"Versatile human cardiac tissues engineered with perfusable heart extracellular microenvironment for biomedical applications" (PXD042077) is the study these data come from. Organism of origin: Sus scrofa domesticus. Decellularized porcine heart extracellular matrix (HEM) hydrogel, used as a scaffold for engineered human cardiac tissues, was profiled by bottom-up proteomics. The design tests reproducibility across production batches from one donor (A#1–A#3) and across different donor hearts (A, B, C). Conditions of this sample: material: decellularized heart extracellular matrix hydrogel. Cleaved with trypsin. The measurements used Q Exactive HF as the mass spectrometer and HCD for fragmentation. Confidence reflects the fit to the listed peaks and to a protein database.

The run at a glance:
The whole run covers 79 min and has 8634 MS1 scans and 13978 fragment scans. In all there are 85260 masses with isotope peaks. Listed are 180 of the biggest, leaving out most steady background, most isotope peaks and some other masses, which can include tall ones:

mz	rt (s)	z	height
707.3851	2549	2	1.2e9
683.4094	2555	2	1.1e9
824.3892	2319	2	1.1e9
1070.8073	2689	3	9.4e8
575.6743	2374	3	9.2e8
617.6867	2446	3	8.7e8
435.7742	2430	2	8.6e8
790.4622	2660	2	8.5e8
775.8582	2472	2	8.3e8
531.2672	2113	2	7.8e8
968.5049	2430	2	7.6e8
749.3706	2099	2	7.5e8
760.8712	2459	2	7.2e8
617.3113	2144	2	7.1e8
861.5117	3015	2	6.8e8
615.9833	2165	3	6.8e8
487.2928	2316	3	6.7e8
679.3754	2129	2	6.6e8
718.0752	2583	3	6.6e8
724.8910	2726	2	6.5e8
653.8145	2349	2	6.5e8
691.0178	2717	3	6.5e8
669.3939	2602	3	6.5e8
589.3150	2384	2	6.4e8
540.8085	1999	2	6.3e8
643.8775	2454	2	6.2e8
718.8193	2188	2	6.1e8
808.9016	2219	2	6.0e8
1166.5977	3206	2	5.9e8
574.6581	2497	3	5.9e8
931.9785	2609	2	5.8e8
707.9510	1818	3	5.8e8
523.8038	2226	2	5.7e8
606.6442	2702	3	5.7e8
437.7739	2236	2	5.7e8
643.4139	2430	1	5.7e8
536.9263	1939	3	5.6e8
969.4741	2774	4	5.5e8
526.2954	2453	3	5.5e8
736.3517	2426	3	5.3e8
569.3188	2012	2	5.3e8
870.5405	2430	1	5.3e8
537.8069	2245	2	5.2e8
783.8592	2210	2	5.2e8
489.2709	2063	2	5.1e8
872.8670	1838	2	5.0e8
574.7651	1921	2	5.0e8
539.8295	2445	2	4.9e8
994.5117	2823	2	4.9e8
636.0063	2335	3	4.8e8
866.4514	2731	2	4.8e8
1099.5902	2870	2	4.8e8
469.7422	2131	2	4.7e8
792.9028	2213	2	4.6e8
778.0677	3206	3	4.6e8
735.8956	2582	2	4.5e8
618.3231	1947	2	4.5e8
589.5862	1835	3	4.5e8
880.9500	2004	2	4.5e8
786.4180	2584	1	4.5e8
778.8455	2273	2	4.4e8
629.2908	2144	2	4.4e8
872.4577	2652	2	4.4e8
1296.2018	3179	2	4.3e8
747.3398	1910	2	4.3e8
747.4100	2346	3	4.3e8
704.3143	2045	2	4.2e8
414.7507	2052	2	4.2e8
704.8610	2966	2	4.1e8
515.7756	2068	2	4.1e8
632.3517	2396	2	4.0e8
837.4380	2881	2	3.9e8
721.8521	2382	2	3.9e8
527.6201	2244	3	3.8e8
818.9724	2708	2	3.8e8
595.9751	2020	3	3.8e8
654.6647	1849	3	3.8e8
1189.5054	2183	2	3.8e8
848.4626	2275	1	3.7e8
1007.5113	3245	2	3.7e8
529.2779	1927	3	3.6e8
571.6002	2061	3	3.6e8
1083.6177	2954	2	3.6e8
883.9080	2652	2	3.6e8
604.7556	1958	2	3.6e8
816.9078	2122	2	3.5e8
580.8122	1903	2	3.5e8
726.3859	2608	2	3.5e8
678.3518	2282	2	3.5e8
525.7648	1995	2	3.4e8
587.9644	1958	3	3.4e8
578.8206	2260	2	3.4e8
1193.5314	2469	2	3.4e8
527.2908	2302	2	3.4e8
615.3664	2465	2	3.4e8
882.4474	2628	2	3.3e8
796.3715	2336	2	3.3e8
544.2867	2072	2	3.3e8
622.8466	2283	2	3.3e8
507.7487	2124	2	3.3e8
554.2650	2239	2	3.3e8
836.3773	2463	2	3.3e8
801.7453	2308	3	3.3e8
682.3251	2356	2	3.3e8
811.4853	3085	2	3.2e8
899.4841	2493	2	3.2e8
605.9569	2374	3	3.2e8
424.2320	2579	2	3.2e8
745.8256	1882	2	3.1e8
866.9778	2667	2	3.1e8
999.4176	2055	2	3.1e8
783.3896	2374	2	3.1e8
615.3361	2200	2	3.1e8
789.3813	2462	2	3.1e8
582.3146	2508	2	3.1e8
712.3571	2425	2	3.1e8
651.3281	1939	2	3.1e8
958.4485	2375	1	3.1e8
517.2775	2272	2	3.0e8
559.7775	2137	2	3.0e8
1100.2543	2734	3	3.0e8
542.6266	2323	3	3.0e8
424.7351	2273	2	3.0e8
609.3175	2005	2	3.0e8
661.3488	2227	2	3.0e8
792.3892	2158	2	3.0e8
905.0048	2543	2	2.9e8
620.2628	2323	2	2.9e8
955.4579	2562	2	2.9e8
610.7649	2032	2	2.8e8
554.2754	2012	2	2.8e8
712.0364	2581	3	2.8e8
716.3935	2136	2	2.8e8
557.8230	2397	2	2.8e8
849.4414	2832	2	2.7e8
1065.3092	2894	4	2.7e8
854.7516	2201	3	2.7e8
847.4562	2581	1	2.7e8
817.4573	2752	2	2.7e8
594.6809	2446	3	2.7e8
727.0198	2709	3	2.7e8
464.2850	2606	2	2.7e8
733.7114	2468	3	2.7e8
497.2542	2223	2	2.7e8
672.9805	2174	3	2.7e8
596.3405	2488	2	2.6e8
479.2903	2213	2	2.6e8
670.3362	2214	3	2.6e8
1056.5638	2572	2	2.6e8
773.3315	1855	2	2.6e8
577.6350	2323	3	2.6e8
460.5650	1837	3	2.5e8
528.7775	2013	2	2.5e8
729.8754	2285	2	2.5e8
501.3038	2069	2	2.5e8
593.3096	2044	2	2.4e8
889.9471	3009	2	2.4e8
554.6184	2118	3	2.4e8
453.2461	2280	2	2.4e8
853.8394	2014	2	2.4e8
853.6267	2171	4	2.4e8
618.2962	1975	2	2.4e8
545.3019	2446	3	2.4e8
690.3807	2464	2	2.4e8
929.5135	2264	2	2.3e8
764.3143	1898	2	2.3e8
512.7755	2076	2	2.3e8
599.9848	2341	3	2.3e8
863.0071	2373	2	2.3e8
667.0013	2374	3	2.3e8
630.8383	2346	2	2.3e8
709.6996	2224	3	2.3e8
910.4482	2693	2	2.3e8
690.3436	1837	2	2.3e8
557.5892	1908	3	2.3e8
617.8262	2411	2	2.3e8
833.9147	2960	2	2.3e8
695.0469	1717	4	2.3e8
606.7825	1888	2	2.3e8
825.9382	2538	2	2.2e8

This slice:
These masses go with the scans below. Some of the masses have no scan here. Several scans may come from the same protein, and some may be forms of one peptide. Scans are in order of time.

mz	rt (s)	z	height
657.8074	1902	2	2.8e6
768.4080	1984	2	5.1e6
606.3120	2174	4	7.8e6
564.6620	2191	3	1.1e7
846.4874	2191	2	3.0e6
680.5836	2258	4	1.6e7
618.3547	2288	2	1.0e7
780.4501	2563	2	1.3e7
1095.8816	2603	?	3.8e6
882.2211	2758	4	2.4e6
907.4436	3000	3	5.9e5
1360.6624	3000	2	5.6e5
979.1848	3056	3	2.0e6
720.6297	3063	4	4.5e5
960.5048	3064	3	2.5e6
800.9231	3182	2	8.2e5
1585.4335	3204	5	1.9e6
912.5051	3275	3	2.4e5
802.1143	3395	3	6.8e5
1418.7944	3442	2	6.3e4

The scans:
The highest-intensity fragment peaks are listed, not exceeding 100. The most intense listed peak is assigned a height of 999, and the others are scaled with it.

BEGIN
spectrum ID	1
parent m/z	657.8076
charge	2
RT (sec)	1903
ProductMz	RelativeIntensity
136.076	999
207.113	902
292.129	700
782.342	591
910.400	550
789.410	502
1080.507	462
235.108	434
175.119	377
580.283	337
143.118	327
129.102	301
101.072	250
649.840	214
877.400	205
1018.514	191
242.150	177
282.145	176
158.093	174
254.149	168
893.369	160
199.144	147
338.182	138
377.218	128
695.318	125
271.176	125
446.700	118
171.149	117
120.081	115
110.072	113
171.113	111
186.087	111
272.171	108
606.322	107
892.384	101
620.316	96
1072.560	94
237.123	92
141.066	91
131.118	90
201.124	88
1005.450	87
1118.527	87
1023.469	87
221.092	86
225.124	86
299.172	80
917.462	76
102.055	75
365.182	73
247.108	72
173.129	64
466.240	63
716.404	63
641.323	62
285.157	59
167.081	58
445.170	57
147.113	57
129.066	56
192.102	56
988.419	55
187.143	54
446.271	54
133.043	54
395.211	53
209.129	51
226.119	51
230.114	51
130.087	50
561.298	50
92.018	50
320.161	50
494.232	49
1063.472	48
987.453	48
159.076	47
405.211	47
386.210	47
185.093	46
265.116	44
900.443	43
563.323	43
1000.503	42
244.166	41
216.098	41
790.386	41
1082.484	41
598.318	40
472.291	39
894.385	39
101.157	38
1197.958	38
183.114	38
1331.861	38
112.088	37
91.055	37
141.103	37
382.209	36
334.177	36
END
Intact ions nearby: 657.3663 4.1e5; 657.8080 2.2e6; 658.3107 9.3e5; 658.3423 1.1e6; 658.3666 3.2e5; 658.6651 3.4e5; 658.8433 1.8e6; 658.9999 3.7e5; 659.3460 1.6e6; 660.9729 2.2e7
Assignments: 101.072 = Imm-Q, 112.088 = Imm-R-NH3, 136.076 = Imm-Y, 143.118 = internal-GL-CO, 158.093 = y1-NH3, 171.113 = internal-GL, 175.119 = y1, 207.113 = a2, 216.098 = internal-QS, 221.092 = internal-YG, 235.108 = b2, 242.150 = internal-LQ, 292.129 = b3, 299.172 = internal-GLQ, 334.177 = internal-YGL, 338.182 = y2, 377.218 = a4, 405.211 = b4, 445.170 = internal-QSDN, 446.700 = y7-H2O²⁺, 466.240 = y3, 580.283 = y4, 782.342 = y6, 892.384 = y7-H2O, 893.369 = y7-NH3, 910.400 = y7, 1063.472 = y9-NH3, 1080.507 = y9
Putative peptide: AYGLQSDNQYR (near certain)

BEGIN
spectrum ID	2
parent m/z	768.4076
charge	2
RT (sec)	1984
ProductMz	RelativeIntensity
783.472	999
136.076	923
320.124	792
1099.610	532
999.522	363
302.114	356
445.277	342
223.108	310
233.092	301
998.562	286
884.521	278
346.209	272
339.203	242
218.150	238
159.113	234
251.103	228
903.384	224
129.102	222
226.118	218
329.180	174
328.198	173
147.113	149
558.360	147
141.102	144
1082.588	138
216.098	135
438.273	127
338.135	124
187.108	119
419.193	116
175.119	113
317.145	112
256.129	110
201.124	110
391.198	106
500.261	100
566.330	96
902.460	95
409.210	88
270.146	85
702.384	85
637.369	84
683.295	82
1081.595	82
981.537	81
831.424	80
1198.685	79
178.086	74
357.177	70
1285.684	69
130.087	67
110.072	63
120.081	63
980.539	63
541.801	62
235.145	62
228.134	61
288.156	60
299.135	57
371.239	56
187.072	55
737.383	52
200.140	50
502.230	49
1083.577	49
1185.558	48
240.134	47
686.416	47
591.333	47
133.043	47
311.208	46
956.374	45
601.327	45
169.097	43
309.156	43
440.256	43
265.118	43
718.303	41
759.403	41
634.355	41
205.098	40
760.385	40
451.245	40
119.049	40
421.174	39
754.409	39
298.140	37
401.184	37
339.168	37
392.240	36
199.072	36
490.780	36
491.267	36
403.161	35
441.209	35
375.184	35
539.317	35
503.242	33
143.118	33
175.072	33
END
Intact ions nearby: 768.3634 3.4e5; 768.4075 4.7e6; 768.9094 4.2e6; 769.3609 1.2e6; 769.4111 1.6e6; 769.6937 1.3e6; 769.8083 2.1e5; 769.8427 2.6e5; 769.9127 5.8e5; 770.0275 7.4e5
Assignments: 129.102 = y1-H2O, 130.087 = y1-NH3, 136.076 = Imm-Y, 147.113 = y1, 159.113 = internal-SV-CO, 169.097 = internal-SV-H2O, 175.072 = internal-SS, 187.108 = internal-SV, 200.140 = y2-H2O, 201.124 = y2-NH3, 216.098 = internal-TN, 218.150 = y2, 223.108 = a2, 226.118 = internal-PQ, 228.134 = internal-VQ, 233.092 = b2-H2O, 251.103 = b2, 270.146 = internal-SVT-H2O, 288.156 = internal-SVT, 299.135 = internal-TNT-H2O, 317.145 = internal-TNT, 320.124 = b3-H2O, 328.198 = y3-H2O, 329.180 = y3-NH3, 338.135 = b3, 339.203 = internal-PQI, 346.209 = y3, 375.184 = internal-SSVT, 392.240 = y7²⁺, 419.193 = b4-H2O, 438.273 = internal-PQIV, 441.209 = internal-NTPQ, 445.277 = y4, 490.780 = y9-H2O²⁺, 491.267 = y9-NH3²⁺, 541.801 = y10-NH3²⁺, 558.360 = y5, 566.330 = internal-PQIVQ, 591.333 = y11-NH3²⁺, 634.355 = y12-H2O²⁺, 637.369 = internal-PQIVQA, 686.416 = y6, 759.403 = prec-H2O²⁺, 783.472 = y7, 884.521 = y8, 981.537 = y9-NH3, 998.562 = y9, 1081.595 = y10-H2O, 1082.588 = y10-NH3, 1099.610 = y10, 1198.685 = y11
Putative peptide: YSSVTNTPQIVQAK (near certain)

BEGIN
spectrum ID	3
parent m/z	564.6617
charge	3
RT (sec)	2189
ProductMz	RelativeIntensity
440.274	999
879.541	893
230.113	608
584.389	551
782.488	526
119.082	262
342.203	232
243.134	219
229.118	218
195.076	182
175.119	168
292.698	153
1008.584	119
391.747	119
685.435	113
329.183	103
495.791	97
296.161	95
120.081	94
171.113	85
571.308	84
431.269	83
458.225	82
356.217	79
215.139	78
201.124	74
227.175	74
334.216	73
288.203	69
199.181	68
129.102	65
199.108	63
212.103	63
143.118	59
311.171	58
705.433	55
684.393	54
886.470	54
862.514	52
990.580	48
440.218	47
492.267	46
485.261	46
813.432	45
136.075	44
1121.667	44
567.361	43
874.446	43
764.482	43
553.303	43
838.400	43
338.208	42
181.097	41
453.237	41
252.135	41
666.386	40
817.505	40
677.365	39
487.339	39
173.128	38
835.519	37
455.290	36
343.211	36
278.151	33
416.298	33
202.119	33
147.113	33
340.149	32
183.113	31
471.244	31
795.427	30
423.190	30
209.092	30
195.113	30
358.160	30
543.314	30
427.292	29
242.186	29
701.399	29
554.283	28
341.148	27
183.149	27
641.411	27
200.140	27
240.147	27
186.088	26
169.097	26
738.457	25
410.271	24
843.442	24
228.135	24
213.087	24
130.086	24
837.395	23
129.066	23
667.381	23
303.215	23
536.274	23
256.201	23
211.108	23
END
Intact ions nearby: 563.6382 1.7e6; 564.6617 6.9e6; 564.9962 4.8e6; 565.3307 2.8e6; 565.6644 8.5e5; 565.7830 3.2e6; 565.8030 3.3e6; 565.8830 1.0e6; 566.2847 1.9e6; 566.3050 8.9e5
Assignments: 169.097 = internal-PA, 171.113 = internal-PT-CO, 175.119 = y1, 181.097 = internal-PT-H2O, 195.113 = internal-PP, 199.108 = internal-PT, 199.181 = internal-LL-CO, 200.140 = y3-NH3²⁺, 201.124 = internal-VE-CO, 202.119 = a2, 211.108 = internal-VE-H2O, 212.103 = b2-H2O, 213.087 = b2-NH3, 215.139 = internal-EL-CO, 227.175 = internal-LL, 228.135 = internal-QV, 229.118 = internal-VE, 230.113 = b2, 242.186 = internal-LK, 243.134 = internal-EL, 278.151 = internal-PPT-H2O, 292.698 = y5²⁺, 296.161 = internal-PPT, 303.215 = y2, 311.171 = b3-H2O, 329.183 = b3, 334.216 = y6-H2O²⁺, 338.208 = internal-ELL-H2O, 342.203 = internal-VEL, 356.217 = internal-ELL, 391.747 = y7²⁺, 416.298 = y3, 431.269 = y8-H2O²⁺, 440.218 = b4-H2O, 440.274 = y8²⁺, 455.290 = internal-VELL, 458.225 = b4, 485.261 = internal-ELLE, 487.339 = y4, 495.791 = y9-H2O²⁺, 543.314 = a5, 553.303 = b5-H2O, 554.283 = b5-NH3, 567.361 = y5-NH3, 571.308 = b5, 584.389 = y5, 666.386 = b6-H2O, 684.393 = b6, 685.435 = y6, 764.482 = y7-H2O, 782.488 = y7, 795.427 = b7-H2O, 813.432 = b7, 862.514 = y8-NH3, 879.541 = y8, 990.580 = y9-H2O, 1008.584 = y9, 1121.667 = y10
Putative peptide: TQVELLEPPTPALKR (near certain)

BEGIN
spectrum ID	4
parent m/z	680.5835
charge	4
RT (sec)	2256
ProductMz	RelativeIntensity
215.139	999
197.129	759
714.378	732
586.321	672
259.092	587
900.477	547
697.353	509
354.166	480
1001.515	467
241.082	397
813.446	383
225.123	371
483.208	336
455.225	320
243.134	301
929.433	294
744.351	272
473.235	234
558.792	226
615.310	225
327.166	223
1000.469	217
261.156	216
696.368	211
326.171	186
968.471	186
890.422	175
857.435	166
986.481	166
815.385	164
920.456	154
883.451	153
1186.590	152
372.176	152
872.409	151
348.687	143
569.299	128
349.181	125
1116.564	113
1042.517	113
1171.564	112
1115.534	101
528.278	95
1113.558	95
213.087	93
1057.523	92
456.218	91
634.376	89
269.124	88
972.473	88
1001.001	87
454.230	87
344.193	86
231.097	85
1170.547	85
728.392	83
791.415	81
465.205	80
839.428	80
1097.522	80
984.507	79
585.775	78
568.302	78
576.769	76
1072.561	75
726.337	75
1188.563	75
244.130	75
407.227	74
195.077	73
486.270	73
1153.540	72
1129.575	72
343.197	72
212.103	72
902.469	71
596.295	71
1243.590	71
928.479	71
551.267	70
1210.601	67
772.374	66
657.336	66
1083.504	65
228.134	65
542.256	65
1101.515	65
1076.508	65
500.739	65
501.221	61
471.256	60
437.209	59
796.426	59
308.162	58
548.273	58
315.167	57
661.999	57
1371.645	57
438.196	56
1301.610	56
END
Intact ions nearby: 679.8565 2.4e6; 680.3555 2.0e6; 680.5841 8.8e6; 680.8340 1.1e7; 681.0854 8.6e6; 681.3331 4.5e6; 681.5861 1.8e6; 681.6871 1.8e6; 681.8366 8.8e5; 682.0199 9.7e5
Assignments: no ion series assigned
Putative peptide: unknown

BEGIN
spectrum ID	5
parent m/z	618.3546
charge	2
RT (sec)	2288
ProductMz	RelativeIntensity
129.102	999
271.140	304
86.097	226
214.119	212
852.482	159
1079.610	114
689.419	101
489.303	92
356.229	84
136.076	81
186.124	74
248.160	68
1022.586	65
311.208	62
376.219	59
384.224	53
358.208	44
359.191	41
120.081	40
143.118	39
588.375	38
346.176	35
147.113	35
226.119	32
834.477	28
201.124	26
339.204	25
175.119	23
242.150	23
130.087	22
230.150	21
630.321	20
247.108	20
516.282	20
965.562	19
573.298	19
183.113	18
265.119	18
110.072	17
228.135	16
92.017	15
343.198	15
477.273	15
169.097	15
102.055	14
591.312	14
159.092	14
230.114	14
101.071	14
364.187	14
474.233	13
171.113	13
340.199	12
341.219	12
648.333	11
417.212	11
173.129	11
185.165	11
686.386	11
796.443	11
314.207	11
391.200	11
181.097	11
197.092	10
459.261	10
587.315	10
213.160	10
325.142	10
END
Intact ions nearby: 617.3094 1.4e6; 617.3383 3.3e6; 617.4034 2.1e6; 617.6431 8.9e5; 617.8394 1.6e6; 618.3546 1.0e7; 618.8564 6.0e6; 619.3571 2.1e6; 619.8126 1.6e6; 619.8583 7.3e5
Assignments: 86.097 = Imm-L/I, 101.071 = Imm-Q, 129.102 = a1, 130.087 = y1-NH3, 136.076 = Imm-Y, 143.118 = internal-GI-CO, 147.113 = y1, 171.113 = internal-GI, 173.129 = internal-TV-CO, 183.113 = internal-TV-H2O, 185.165 = internal-VL-CO, 186.124 = a2, 201.124 = internal-TV, 213.160 = internal-VL, 214.119 = b2, 228.135 = internal-GGI, 230.114 = internal-QT, 230.150 = y2-H2O, 242.150 = internal-LQ, 247.108 = internal-YT-H2O, 248.160 = y2, 265.119 = internal-YT, 271.140 = b3, 314.207 = internal-TVL, 341.219 = internal-VLQ, 343.198 = internal-LQT, 346.176 = internal-YTV-H2O, 356.229 = a4, 358.208 = y3-H2O, 359.191 = y3-NH3, 364.187 = internal-YTV, 376.219 = y3, 384.224 = b4, 391.200 = internal-GGIY, 477.273 = internal-IYTV, 489.303 = y4, 588.375 = y5, 630.321 = b6-H2O, 648.333 = b6, 689.419 = y6, 834.477 = y7-H2O, 852.482 = y7, 965.562 = y8, 1022.586 = y9, 1079.610 = y10
Putative peptide: [Carbamidomethyl]-VGGIYTVLQTK (very likely)

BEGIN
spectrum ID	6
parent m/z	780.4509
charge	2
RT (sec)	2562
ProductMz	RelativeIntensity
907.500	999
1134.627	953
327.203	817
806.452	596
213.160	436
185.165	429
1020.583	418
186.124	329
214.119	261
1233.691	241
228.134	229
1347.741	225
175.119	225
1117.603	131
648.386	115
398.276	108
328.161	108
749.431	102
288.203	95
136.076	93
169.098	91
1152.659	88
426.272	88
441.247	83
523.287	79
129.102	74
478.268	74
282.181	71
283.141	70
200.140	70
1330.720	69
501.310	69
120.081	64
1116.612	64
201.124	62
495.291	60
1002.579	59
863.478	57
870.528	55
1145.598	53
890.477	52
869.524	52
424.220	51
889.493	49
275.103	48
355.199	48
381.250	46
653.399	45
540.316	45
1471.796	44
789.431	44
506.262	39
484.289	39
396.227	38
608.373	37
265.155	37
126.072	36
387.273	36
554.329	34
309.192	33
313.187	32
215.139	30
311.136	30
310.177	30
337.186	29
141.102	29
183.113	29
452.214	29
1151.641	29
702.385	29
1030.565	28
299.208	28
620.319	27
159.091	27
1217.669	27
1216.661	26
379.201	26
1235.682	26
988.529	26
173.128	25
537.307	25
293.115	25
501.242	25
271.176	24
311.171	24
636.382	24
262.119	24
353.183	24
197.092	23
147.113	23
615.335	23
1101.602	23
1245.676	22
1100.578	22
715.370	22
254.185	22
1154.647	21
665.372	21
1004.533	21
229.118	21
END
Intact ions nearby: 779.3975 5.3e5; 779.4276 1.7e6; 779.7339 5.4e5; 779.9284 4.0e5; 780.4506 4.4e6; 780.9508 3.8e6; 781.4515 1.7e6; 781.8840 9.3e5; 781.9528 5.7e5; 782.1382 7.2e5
Assignments: 120.081 = Imm-F, 175.119 = y1, 185.165 = a2, 186.124 = internal-NV-CO, 200.140 = internal-LN-CO, 213.160 = b2, 214.119 = internal-NV, 215.139 = internal-LT, 228.134 = internal-LN, 262.119 = internal-FN, 271.176 = y2-NH3, 288.203 = y2, 299.208 = a3, 309.192 = b3-H2O, 310.177 = b3-NH3, 327.203 = b3, 328.161 = internal-NVN, 387.273 = y3, 398.276 = a4, 426.272 = b4, 441.247 = internal-LNVN, 484.289 = y4-NH3, 501.310 = y4, 523.287 = b5-NH3, 540.316 = b5, 648.386 = y5, 653.399 = b6, 665.372 = y12-H2O²⁺, 749.431 = y6, 789.431 = y7-NH3, 806.452 = y7, 889.493 = y8-H2O, 890.477 = y8-NH3, 907.500 = y8, 1002.579 = y9-H2O, 1020.583 = y9, 1116.612 = y10-H2O, 1117.603 = y10-NH3, 1134.627 = y10, 1216.661 = y11-NH3, 1217.669 = y11-NH3 13C, 1233.691 = y11, 1330.720 = y12-NH3, 1347.741 = y12
Putative peptide: VLNVNLTGTFNVIR (near certain)

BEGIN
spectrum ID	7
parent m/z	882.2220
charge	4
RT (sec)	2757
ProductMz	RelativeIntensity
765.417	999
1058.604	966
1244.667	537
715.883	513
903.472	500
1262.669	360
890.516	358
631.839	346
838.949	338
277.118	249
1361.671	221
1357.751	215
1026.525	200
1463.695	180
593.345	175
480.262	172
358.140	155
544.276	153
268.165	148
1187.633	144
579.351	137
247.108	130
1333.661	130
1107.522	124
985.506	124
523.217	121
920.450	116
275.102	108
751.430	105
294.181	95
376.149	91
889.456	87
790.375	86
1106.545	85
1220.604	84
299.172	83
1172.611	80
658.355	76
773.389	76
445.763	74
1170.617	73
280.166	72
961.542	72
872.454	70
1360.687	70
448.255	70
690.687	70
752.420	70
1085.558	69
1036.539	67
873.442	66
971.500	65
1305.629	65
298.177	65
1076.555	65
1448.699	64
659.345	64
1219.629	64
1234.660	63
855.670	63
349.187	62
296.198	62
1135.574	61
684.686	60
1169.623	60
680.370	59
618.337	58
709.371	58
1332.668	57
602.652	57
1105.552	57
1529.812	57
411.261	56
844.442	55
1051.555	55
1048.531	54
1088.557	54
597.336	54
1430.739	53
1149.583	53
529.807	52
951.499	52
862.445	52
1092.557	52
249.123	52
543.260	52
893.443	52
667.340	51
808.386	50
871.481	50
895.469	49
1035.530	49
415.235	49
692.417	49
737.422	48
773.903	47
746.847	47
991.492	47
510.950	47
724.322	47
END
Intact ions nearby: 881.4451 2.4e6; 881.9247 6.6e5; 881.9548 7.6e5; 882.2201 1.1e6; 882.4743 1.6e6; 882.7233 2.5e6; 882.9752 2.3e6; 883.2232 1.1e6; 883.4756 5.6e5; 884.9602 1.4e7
Assignments: no ion series assigned
Putative peptide: no confident match

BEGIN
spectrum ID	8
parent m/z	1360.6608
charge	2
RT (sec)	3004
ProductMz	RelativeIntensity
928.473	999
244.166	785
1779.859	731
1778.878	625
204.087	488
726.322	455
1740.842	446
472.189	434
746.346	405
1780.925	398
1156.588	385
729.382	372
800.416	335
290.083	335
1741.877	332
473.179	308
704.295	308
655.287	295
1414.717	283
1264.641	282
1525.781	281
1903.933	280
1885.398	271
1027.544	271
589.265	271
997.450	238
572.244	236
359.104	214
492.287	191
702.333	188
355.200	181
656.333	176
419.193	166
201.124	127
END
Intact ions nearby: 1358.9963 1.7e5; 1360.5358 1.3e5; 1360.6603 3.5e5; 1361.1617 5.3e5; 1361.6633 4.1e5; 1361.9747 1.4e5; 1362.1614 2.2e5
Assignments: 201.124 = internal-SL, 244.166 = y2, 290.083 = b2, 355.200 = y3-H2O, 359.104 = b3-H2O, 472.189 = b4-H2O, 589.265 = b5, 704.295 = b6, 729.382 = y7, 800.416 = y8, 928.473 = y10, 1027.544 = y11, 1156.588 = y12, 1525.781 = y15, 1903.933 = y18
Putative peptide: C[Carbamidomethyl]ESLVDIYSQLQQEVGAAGGELEPK (near certain)

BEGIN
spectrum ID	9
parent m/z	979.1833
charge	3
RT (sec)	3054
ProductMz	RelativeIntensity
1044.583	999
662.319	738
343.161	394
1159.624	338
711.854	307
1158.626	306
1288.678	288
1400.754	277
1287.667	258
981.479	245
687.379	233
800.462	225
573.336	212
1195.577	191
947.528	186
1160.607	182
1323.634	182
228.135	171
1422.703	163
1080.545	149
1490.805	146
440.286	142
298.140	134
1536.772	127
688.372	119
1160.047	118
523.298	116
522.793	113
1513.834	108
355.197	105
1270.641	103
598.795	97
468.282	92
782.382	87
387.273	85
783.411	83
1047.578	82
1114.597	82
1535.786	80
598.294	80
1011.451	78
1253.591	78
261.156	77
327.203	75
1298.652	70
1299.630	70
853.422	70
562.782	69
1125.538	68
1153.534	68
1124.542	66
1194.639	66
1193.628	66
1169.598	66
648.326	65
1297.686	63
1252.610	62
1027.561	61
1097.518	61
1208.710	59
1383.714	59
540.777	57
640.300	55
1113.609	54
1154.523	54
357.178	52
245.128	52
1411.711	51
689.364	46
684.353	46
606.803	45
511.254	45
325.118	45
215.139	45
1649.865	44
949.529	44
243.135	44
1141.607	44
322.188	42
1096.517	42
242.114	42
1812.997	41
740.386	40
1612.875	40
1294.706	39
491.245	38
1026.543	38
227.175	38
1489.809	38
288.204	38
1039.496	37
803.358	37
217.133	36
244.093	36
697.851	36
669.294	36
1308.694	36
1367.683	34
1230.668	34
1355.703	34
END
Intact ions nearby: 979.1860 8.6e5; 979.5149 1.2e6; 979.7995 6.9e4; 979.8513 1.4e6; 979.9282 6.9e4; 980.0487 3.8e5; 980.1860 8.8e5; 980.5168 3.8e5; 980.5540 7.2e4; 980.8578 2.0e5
Assignments: 215.139 = internal-IE-CO, 217.133 = internal-PF-CO, 227.175 = internal-II, 228.135 = b2, 243.135 = internal-IE, 244.093 = internal-EN, 245.128 = internal-PF, 288.204 = y2, 298.140 = internal-PAE, 322.188 = internal-AHL, 343.161 = b3, 357.178 = internal-IEN, 387.273 = y3, 511.254 = b5, 522.793 = y9²⁺, 523.298 = y9²⁺ 13C, 573.336 = y5, 598.294 = b11²⁺, 598.795 = b11²⁺ 13C, 640.300 = b6, 662.319 = b12²⁺, 687.379 = y6, 711.854 = b13²⁺, 800.462 = y7, 803.358 = b7, 947.528 = y8, 1011.451 = b9, 1027.561 = y9-NH3, 1044.583 = y9, 1124.542 = b10, 1125.538 = b10 13C, 1141.607 = y10-NH3, 1158.626 = y10, 1159.624 = y10 13C, 1195.577 = b11, 1270.641 = y11-NH3, 1287.667 = y11, 1288.678 = y23-NH3²⁺, 1323.634 = b12, 1383.714 = y12-NH3, 1400.754 = y12, 1422.703 = b13, 1513.834 = y13, 1535.786 = b14
Putative peptide: [Carbamidomethyl]-LGDPAEYAHLAQVIIENPFLNGEVIR (likely)

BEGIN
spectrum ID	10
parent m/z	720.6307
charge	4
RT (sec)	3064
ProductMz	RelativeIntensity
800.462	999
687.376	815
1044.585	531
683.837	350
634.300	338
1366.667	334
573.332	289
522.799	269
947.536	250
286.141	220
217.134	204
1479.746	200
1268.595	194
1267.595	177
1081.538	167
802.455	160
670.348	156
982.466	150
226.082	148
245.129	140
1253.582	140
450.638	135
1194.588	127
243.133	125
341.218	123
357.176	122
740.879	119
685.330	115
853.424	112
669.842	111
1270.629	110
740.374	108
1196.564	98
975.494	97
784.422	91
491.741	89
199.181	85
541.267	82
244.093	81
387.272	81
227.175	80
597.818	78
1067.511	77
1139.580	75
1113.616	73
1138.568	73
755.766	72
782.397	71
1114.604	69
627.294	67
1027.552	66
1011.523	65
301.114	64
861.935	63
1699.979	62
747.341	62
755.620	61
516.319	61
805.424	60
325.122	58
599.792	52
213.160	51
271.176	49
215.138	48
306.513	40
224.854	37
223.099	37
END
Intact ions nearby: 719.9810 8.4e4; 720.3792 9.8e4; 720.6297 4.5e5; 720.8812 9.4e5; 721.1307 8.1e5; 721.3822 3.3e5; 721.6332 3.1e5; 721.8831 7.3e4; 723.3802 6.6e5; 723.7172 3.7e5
Assignments: 199.181 = internal-II-CO, 213.160 = internal-VI, 215.138 = internal-IE-CO, 217.134 = internal-PF-CO, 226.082 = internal-EN-H2O, 227.175 = internal-II, 243.133 = internal-IE, 244.093 = internal-EN, 245.129 = internal-PF, 271.176 = y2-NH3, 286.141 = b3, 301.114 = internal-NGE, 357.176 = internal-IEN, 387.272 = y3, 516.319 = y4, 522.799 = y9²⁺, 573.332 = y5, 634.300 = b12²⁺, 670.348 = y6-NH3, 683.837 = b13²⁺, 687.376 = y6, 740.374 = b14²⁺, 740.879 = b14²⁺ 13C, 800.462 = y7, 947.536 = y8, 1027.552 = y9-NH3, 1044.585 = y9, 1067.511 = b10, 1138.568 = b11, 1139.580 = b11 13C, 1267.595 = b12, 1268.595 = b12 13C, 1270.629 = y11-NH3, 1366.667 = b13, 1479.746 = b14
Putative peptide: LGDPAEYAHLAQ[Deamidated]VIIENPFLNGEVIR (very likely)

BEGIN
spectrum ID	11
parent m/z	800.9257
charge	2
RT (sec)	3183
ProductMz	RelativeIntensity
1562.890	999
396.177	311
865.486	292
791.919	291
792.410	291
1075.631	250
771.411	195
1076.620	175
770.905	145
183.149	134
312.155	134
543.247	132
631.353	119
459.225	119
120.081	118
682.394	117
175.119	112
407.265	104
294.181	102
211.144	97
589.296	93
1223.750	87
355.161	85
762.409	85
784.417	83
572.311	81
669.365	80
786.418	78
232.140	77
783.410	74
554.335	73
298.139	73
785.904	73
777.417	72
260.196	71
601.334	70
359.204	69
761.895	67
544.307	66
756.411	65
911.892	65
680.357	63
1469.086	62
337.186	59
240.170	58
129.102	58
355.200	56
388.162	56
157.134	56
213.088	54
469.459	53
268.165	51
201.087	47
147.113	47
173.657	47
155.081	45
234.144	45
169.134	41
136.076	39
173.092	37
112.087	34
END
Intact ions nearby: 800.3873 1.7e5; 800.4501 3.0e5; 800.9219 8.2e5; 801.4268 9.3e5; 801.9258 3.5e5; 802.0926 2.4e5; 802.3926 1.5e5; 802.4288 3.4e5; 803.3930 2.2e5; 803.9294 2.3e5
Assignments: no ion series assigned
Putative peptide: unassigned

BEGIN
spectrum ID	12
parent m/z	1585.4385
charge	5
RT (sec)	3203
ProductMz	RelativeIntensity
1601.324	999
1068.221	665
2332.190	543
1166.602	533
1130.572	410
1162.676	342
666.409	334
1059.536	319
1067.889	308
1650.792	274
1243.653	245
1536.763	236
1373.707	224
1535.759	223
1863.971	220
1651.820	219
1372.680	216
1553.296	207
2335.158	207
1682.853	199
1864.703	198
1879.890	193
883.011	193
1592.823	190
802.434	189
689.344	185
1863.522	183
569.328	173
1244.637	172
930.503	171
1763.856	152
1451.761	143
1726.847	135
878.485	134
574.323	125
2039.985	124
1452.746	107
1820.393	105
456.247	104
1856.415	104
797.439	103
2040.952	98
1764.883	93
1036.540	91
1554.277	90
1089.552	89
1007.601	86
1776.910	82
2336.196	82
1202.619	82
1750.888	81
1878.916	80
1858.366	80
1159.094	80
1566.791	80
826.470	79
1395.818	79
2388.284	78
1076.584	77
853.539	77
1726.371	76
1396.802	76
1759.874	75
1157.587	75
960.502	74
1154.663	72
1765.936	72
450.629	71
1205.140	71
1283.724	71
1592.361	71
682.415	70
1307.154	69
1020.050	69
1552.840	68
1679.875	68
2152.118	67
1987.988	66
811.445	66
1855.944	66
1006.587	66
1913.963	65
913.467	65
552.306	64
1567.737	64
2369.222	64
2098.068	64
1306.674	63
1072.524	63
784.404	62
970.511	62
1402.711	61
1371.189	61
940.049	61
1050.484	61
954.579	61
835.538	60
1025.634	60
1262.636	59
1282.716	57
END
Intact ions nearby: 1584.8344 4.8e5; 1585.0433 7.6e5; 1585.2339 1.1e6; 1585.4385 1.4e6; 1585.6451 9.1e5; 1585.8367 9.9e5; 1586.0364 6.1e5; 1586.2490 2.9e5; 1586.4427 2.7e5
Assignments: no ion series assigned
Putative peptide: no reliable match

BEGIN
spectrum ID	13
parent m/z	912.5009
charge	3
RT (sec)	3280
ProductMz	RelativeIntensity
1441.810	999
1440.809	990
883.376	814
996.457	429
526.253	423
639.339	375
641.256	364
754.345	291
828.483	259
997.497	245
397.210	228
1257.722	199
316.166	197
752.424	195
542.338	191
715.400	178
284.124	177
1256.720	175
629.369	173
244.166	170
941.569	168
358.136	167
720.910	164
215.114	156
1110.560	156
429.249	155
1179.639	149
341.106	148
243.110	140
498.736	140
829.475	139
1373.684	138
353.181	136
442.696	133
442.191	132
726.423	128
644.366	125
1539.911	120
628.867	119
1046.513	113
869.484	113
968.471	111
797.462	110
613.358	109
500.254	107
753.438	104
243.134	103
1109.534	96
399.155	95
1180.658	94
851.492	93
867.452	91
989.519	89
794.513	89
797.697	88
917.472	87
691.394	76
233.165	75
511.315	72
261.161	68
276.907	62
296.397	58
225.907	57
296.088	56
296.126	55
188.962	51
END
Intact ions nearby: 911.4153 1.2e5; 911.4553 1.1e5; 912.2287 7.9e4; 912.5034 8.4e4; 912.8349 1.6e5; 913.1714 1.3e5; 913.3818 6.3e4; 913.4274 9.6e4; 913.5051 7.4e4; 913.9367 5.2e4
Assignments: no ion series assigned
Putative peptide: no peptide assigned

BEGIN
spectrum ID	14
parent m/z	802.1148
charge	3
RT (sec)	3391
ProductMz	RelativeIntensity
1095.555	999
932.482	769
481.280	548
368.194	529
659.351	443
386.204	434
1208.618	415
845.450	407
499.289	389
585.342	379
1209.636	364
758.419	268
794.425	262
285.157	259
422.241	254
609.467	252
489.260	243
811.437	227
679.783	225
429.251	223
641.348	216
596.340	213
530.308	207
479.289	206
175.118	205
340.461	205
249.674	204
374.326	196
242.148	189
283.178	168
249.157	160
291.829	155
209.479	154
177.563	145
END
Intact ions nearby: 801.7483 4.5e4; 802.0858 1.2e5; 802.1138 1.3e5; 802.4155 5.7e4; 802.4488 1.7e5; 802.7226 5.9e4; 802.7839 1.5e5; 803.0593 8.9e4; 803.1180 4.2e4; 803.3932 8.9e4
Assignments: 175.118 = y1, 242.148 = internal-QL, 285.157 = b2, 368.194 = b3-H2O, 386.204 = b3, 481.280 = b4-H2O, 499.289 = b4, 530.308 = y4, 585.342 = internal-PLFVQ, 596.340 = b5, 641.348 = y5-H2O, 659.351 = y5, 758.419 = y6, 845.450 = y7, 932.482 = y8, 1095.555 = y9, 1208.618 = y10
Putative peptide: [Carbamidomethyl]-LNTIPLFVQLLYSSVENIQR (likely)

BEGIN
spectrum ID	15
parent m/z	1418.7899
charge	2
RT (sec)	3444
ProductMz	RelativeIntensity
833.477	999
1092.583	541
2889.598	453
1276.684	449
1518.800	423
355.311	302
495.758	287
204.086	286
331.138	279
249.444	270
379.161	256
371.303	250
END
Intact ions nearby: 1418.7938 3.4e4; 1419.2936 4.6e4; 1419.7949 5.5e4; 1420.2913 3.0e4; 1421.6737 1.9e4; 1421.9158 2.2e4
Assignments: 833.477 = y7, 1092.583 = y9, 1276.684 = y11
Putative peptide: ALGGVGPVDLLVNNAAVALMQPFLEVTK (toss-up)

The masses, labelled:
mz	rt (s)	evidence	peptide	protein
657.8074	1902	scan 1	AYGLQSDNQYR	Nebulin-related-anchoring protein (A0A8D0WAQ0)
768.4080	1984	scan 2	YSSVTNTPQIVQAK	Nebulin-related-anchoring protein (A0A8D0WAQ0)
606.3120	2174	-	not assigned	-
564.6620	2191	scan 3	TQVELLEPPTPALKR	Glycogen [starch] synthase (A0A4X1VZC5)
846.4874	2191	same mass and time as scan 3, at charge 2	TQVELLEPPTPALKR	Glycogen [starch] synthase (A0A4X1VZC5)
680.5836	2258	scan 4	not assigned	-
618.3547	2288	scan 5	[Carbamidomethyl]-VGGIYTVLQTK	Glycogen [starch] synthase (A0A4X1VZC5)
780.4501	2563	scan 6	VLNVNLTGTFNVIR	HSD17B10
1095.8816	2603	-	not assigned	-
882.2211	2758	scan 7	not assigned	-
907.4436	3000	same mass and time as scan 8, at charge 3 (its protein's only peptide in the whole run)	C[Carbamidomethyl]ESLVDIYSQLQQEVGAAGGELEPK	STAT6 (rests on one peptide)
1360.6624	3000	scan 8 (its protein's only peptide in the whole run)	C[Carbamidomethyl]ESLVDIYSQLQQEVGAAGGELEPK	STAT6 (rests on one peptide)
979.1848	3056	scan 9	[Carbamidomethyl]-LGDPAEYAHLAQVIIENPFLNGEVIR (uncertain)	HSD17B10, if the peptide is right
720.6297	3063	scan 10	LGDPAEYAHLAQ[Deamidated]VIIENPFLNGEVIR	HSD17B10
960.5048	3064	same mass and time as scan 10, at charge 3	LGDPAEYAHLAQ[Deamidated]VIIENPFLNGEVIR	HSD17B10
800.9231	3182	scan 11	not assigned	-
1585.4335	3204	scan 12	not assigned	-
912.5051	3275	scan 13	not assigned	-
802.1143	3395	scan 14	[Carbamidomethyl]-LNTIPLFVQLLYSSVENIQR (uncertain)	Jup, if the peptide is right
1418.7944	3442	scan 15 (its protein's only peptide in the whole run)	ALGGVGPVDLLVNNAAVALMQPFLEVTK (uncertain)	L-xylulose reductase (A0A8D0T7V9), if the peptide is right (rests on one peptide)

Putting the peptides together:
- Scans 1 and 2: 2 peptides of Nebulin-related-anchoring protein (A0A8D0WAQ0). These scans cover residues 487-500 and 916-926 of its 1727 residues.
- Scans 3 and 5: 2 peptides of Glycogen [starch] synthase (A0A4X1VZC5). These scans cover residues 40-50 and 75-89 of its 737 residues.
- Scans 6 and 10: 2 peptides of 3-hydroxyacyl-CoA dehydrogenase type-2 (HSD17B10, A0A8D1WB63). These scans cover residues 149-162 and 259-284 of its 293 residues. Scan 9 may belong here too.